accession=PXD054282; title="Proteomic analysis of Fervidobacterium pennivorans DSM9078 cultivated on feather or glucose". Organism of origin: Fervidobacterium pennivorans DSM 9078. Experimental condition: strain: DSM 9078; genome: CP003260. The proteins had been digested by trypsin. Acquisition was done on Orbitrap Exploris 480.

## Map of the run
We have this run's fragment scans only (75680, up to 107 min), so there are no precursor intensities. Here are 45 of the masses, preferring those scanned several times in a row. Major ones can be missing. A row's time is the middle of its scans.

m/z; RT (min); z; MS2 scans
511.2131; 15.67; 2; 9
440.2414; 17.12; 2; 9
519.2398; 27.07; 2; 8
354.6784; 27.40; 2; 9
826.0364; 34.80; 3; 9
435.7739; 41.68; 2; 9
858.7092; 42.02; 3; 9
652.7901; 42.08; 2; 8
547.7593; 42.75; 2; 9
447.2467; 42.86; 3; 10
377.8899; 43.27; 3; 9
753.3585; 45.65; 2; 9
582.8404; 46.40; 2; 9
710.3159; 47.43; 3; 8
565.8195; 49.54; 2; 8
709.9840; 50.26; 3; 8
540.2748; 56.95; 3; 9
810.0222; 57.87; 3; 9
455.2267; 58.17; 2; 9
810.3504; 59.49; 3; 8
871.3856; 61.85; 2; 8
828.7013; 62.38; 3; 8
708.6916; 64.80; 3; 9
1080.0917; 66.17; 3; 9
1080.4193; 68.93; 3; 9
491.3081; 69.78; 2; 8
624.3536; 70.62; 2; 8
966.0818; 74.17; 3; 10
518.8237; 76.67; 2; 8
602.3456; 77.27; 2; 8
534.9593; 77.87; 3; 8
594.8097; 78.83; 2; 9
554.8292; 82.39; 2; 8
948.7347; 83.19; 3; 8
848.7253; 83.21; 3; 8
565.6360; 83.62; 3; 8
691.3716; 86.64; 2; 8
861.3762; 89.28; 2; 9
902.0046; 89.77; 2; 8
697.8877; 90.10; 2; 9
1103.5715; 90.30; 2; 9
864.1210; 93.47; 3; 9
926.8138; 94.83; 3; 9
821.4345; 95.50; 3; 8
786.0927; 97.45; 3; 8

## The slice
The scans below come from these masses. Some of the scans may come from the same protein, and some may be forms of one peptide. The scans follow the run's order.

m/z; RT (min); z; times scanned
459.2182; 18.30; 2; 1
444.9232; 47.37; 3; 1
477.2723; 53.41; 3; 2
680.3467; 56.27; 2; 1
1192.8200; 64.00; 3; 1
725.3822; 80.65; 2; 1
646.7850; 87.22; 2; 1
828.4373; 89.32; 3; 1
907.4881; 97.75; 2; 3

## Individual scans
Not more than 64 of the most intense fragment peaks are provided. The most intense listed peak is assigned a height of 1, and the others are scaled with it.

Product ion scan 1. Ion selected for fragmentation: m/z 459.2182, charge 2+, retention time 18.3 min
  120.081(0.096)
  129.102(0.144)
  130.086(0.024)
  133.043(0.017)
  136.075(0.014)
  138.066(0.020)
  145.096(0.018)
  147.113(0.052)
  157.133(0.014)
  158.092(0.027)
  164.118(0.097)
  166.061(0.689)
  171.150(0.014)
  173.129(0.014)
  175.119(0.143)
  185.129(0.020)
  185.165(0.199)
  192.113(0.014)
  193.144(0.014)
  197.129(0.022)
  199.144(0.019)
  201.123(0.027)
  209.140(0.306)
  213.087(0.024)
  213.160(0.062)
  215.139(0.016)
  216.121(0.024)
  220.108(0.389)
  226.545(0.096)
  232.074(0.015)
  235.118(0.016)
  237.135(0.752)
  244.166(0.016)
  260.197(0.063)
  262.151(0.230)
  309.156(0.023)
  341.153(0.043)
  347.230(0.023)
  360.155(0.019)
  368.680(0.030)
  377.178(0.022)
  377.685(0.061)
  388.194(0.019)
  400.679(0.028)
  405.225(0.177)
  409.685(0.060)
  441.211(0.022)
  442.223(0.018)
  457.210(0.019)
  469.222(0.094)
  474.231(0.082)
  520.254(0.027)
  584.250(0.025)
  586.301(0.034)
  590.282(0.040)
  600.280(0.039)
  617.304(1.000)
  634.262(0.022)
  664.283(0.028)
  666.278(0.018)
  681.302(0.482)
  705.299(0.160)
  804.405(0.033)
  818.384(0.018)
Candidate: VHPDFM(ox)R
Assignment confidence: 99%
Runners-up: n/a
Assigned peaks: 120.08: immonium F, 158.09: y1-NH3, 175.12: y1, 209.14: a2, 237.14: b2, 309.16: y5-CH4SO^2, 341.15: y5^2, 360.16: int(PDF), 377.69: y6-CH4SO^2, 400.68: y6-H2O^2, 405.23: y3-CH4SO, 409.69: y6^2, 469.22: y3, 520.25: y4-CH4SO, 584.25: y4, 617.30: y5-CH4SO, 681.30: y5

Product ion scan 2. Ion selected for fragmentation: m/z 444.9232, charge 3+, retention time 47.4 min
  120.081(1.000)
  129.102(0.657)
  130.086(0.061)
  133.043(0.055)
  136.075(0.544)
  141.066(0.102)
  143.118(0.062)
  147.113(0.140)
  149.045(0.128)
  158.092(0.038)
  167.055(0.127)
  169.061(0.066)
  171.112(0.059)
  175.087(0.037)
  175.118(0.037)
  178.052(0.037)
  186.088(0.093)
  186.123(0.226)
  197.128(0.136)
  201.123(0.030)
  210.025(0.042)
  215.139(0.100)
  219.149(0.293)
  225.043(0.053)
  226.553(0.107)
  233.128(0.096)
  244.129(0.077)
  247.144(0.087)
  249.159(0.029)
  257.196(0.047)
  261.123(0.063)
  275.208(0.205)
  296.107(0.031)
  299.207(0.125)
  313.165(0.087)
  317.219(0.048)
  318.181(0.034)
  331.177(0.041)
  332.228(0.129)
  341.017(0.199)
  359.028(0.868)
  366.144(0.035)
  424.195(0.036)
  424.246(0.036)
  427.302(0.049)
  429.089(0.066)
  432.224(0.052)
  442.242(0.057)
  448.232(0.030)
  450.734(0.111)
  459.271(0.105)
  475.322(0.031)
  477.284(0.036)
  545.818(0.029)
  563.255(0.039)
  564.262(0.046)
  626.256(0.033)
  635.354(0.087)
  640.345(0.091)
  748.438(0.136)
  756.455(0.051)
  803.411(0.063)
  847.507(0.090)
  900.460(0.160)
Candidate: ELSGVVLC(cam)VTKK
Assignment confidence: 90%
Runners-up: n/a
Assigned peaks: 129.10: y1-H2O, 130.09: y1-NH3, 133.04: immonium C(cam), 147.11: y1, 215.14: a2, 257.20: y2-H2O, 275.21: y2, 318.18: y5^2, 475.32: y4, 545.82: y10^2, 635.35: y5, 748.44: y6, 847.51: y7

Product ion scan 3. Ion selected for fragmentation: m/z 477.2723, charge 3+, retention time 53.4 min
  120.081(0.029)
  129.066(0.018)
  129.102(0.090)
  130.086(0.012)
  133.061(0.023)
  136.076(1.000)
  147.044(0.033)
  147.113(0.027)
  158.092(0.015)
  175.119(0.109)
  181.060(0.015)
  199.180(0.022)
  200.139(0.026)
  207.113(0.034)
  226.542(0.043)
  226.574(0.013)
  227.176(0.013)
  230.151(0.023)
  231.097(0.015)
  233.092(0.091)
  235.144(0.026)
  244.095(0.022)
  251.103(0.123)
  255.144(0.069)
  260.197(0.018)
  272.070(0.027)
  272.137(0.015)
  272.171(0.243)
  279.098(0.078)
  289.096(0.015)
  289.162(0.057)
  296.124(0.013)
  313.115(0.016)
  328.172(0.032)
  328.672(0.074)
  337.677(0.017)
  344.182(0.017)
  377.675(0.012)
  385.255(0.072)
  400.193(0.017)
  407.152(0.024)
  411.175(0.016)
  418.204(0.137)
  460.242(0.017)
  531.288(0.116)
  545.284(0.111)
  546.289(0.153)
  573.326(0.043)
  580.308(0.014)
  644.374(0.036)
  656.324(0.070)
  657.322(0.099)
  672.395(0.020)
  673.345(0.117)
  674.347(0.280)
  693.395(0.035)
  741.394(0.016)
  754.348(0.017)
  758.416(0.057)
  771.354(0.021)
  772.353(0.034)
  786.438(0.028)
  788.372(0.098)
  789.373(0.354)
Candidate: TKTEIVNLIENR
Assignment confidence: 99%
Runners-up: n/a
Assigned peaks: 158.09: y1-NH3, 175.12: y1, 230.15: b2, 272.14: y2-NH3, 289.16: y2, 400.19: y3-H2O, 418.20: y3, 460.24: b4, 531.29: y4, 573.33: b5, 644.37: y5, 672.40: b6, 741.39: y6-NH3, 758.42: y6, 786.44: b7

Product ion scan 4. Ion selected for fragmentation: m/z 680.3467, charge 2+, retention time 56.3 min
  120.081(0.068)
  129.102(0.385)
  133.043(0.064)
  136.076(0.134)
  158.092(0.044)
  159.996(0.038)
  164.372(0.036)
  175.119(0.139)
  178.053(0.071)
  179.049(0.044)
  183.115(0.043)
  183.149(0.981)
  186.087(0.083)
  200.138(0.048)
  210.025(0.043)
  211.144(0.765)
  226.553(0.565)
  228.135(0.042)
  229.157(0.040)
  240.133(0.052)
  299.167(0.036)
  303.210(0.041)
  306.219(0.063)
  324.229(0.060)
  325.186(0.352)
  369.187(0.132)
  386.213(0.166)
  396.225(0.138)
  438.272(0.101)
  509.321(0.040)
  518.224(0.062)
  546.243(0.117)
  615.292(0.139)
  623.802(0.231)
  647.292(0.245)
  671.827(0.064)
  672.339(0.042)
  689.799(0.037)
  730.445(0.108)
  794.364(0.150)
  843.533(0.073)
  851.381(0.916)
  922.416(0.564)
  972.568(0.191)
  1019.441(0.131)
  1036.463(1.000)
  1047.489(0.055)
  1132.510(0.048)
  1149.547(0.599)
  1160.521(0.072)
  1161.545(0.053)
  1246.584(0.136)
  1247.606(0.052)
Candidate: LPLNAGFTC(cam)PNR
Assignment confidence: 99%
Runners-up: n/a
Assigned peaks: 120.08: immonium F, 133.04: immonium C(cam), 158.09: y1-NH3, 175.12: y1, 183.15: a2, 186.09: int(NA), 200.14: int(LN-CO), 211.14: b2, 228.14: int(LN), 306.22: b3-H2O, 324.23: b3, 325.19: int(PLN), 369.19: y3-NH3, 386.21: y3, 396.23: int(PLNA), 438.27: b4, 546.24: y4, 615.29: y11-NH3^2, 623.80: y11^2, 647.29: y5, 671.83: precursor-NH3^2, 794.36: y6, 851.38: y7, 922.42: y8, 1019.44: y9-NH3, 1036.46: y9, 1132.51: y10-NH3, 1149.55: y10, 1246.58: y11

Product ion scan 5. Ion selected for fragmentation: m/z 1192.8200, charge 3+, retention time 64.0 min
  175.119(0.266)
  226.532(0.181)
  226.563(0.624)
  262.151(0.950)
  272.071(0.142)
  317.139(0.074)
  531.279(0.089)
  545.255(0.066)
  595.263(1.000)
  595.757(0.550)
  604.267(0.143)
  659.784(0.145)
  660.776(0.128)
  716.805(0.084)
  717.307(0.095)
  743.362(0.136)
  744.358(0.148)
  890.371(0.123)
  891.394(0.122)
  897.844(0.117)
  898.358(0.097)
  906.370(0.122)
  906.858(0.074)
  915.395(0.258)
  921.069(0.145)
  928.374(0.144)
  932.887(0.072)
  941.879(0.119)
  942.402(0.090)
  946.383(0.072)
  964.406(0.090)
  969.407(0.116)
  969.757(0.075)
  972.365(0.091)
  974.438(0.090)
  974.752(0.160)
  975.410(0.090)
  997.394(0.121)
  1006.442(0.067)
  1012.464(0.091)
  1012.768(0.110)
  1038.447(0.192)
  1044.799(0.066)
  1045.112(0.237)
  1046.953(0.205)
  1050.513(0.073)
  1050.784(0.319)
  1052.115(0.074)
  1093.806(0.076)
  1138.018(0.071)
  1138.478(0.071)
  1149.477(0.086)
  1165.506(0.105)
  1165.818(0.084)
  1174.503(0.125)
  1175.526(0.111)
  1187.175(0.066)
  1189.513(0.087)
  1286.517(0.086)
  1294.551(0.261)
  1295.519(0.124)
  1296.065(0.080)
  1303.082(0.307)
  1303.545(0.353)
Candidate: unassigned

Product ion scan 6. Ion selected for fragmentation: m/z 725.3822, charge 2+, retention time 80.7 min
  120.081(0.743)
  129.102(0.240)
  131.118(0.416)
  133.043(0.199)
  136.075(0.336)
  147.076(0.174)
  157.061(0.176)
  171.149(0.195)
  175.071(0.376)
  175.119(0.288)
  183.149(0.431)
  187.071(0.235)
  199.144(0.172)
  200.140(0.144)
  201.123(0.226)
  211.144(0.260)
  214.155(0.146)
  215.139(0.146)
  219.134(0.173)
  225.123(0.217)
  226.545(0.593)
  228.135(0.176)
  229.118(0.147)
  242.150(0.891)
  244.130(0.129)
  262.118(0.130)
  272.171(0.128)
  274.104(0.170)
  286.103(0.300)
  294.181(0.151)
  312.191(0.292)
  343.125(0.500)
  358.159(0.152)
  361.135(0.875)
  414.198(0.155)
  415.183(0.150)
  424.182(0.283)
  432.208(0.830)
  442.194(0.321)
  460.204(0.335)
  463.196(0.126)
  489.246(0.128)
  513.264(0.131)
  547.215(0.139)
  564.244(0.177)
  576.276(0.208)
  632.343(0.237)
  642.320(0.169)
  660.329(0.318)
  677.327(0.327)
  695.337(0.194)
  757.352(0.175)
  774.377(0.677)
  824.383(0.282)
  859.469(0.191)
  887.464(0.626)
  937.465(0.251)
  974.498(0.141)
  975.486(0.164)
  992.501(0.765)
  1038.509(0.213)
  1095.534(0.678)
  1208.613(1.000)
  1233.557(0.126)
Candidate: LQLGTLEEYVER
Assignment confidence: 99%
Runners-up: n/a
Assigned peaks: 136.08: immonium Y, 175.12: y1, 214.16: a2, 225.12: b2-NH3, 242.15: b2, 660.33: y11-NH3^2, 677.33: y5-H2O, 695.34: y5, 824.38: y6, 937.47: y7, 1038.51: y8, 1095.53: y9, 1208.61: y10

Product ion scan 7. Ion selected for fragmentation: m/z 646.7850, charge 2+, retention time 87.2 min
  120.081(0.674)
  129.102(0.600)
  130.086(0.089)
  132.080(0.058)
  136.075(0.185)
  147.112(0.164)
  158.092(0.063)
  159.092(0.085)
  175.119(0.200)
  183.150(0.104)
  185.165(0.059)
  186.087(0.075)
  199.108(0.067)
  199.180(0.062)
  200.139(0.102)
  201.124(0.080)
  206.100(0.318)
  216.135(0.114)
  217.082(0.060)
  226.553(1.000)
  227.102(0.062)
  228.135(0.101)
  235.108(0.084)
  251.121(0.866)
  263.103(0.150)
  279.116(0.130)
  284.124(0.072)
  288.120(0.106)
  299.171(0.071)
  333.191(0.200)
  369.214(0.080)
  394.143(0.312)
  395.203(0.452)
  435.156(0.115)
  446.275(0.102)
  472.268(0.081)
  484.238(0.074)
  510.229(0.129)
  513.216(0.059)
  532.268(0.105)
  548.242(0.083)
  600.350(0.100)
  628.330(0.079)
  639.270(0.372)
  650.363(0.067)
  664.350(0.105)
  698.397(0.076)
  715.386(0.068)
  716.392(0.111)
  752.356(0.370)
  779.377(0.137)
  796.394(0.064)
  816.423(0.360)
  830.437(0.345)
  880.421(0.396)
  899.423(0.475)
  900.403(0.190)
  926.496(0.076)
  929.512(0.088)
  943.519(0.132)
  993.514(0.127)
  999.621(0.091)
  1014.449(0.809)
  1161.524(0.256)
Candidate: MFDFLEDGYR
Assignment confidence: 99%
Runners-up: n/a
Assigned peaks: 120.08: immonium F, 136.08: immonium Y, 158.09: y1-NH3, 175.12: y1, 235.11: int(FD-CO), 251.12: a2, 263.10: int(FD), 279.12: b2, 394.14: b3, 395.20: y3, 510.23: y4, 639.27: y5, 752.36: y6, 899.42: y7, 1014.45: y8, 1161.52: y9
Looks chimeric with: SKTTNLANLITDAM(ox)LWK/3 at m/z 646.01, with 147.11: y1, 216.14: b2, 333.19: y2, 446.28: y3, 532.27: b5, 664.35: y5, 716.39: b7, 779.38: y6, 830.44: b8, 880.42: y7, 943.52: b9

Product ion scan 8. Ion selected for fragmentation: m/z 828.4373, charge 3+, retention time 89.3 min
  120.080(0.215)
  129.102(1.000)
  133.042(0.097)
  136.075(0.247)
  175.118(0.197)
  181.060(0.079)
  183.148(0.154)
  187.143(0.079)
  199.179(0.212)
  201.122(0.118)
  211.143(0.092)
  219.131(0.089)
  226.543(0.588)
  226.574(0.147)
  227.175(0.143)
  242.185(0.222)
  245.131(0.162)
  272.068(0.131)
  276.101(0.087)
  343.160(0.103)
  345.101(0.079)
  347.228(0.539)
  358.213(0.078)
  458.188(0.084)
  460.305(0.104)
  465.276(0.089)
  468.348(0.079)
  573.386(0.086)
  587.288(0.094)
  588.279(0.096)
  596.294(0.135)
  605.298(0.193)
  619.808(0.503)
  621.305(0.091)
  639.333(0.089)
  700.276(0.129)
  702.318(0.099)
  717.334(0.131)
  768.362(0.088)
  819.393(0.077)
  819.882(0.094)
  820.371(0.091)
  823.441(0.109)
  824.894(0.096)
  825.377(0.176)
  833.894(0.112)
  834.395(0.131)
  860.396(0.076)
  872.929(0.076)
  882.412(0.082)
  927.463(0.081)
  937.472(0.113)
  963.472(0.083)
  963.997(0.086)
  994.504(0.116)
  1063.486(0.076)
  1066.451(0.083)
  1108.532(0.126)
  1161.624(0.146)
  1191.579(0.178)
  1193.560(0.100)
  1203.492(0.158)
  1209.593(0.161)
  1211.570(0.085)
Candidate: IITHPNFNGNTLDNDIMLIKLS
Assignment confidence: 99%
Runners-up: n/a
Assigned peaks: 120.08: immonium F, 199.18: a2, 201.12: y2-H2O, 219.13: y2, 227.18: b2, 343.16: int(LDN), 345.10: int(DND), 347.23: y3, 358.21: int(IML), 460.31: y4, 465.28: b4, 468.35: int(LIKL), 573.39: y5, 596.29: b11-H2O^2, 605.30: b11^2, 823.44: b7, 824.89: b15-H2O^2, 825.38: b15-NH3^2, 833.89: b15^2, 834.40: b15^2+i, 937.47: b8, 994.50: b9, 1108.53: b10, 1161.62: y10, 1191.58: b11-H2O, 1209.59: b11

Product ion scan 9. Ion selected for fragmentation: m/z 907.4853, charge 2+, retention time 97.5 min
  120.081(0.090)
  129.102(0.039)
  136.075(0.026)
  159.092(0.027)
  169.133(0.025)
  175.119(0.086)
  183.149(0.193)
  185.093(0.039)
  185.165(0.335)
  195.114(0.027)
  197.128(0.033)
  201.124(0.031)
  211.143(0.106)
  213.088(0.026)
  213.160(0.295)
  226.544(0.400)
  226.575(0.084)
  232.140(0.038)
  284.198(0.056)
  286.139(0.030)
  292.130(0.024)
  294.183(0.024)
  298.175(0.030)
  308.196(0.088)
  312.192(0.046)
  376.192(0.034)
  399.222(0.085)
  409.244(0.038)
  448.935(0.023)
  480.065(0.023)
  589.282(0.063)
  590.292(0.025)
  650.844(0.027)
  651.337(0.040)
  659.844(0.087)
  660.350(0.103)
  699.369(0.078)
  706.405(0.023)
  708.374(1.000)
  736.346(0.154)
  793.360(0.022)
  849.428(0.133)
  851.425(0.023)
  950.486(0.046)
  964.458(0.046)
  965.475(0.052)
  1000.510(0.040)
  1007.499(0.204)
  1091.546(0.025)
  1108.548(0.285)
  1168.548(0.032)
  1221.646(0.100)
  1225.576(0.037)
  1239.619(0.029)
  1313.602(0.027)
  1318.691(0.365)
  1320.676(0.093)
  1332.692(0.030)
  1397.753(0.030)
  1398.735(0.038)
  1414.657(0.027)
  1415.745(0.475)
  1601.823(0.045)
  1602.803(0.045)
Candidate: LVADPPLTGTLFGNWGR
Assignment confidence: 99%
Runners-up: n/a
Assigned peaks: 120.08: immonium F, 159.09: immonium W, 175.12: y1, 183.15: int(PL-CO), 185.09: int(DP-CO), 185.17: a2, 195.11: int(PP), 211.14: int(PL), 213.09: int(DP), 213.16: b2, 232.14: y2, 284.20: b3, 286.14: int(VAD), 294.18: int(PLT-H2O), 308.20: int(PPL), 312.19: int(PLT), 399.22: b4, 409.24: int(PPLT), 589.28: y5, 650.84: y12-H2O^2, 651.34: y12-NH3^2, 659.84: y12^2, 660.35: y12^2+i, 699.37: y13-H2O^2, 706.41: b7, 708.37: y13^2, 736.35: y6, 849.43: y7, 950.49: y8, 1007.50: y9, 1091.55: y10-NH3, 1108.55: y10, 1221.65: y11, 1318.69: y12, 1397.75: y13-H2O, 1398.74: y13-NH3, 1415.75: y13, 1601.82: y15

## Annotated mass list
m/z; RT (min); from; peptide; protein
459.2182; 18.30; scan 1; VHPDFM(ox)R; rpsF
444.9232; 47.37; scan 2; ELSGVVLC(cam)VTKK; DRTGG domain-containing protein (H9UE69)
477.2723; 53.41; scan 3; TKTEIVNLIENR; TIGR01212 family radical SAM protein (A0A7C4VWP5)
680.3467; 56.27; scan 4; LPLNAGFTC(cam)PNR; TIGR01212 family radical SAM protein (A0A7C4VWP5)
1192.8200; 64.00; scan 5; not assigned; -
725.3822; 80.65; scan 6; LQLGTLEEYVER; a variant or close relative of TIGR01212 family radical SAM protein (A0A7C4VWP5)
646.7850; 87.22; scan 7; MFDFLEDGYR; TIGR01212 family radical SAM protein (A0A7C4VWP5)
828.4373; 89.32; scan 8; IITHPNFNGNTLDNDIMLIKLS; Trypsin (P00761) of Sus scrofa, a contaminant
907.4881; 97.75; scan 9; LVADPPLTGTLFGNWGR; TIGR01212 family radical SAM protein (A0A7C4VWP5)

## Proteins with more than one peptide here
- Scans 3, 4, 6, 7 and 9: 5 peptides of TIGR01212 family radical SAM protein (ENT72_07740, A0A7C4VWP5) or of its close relatives.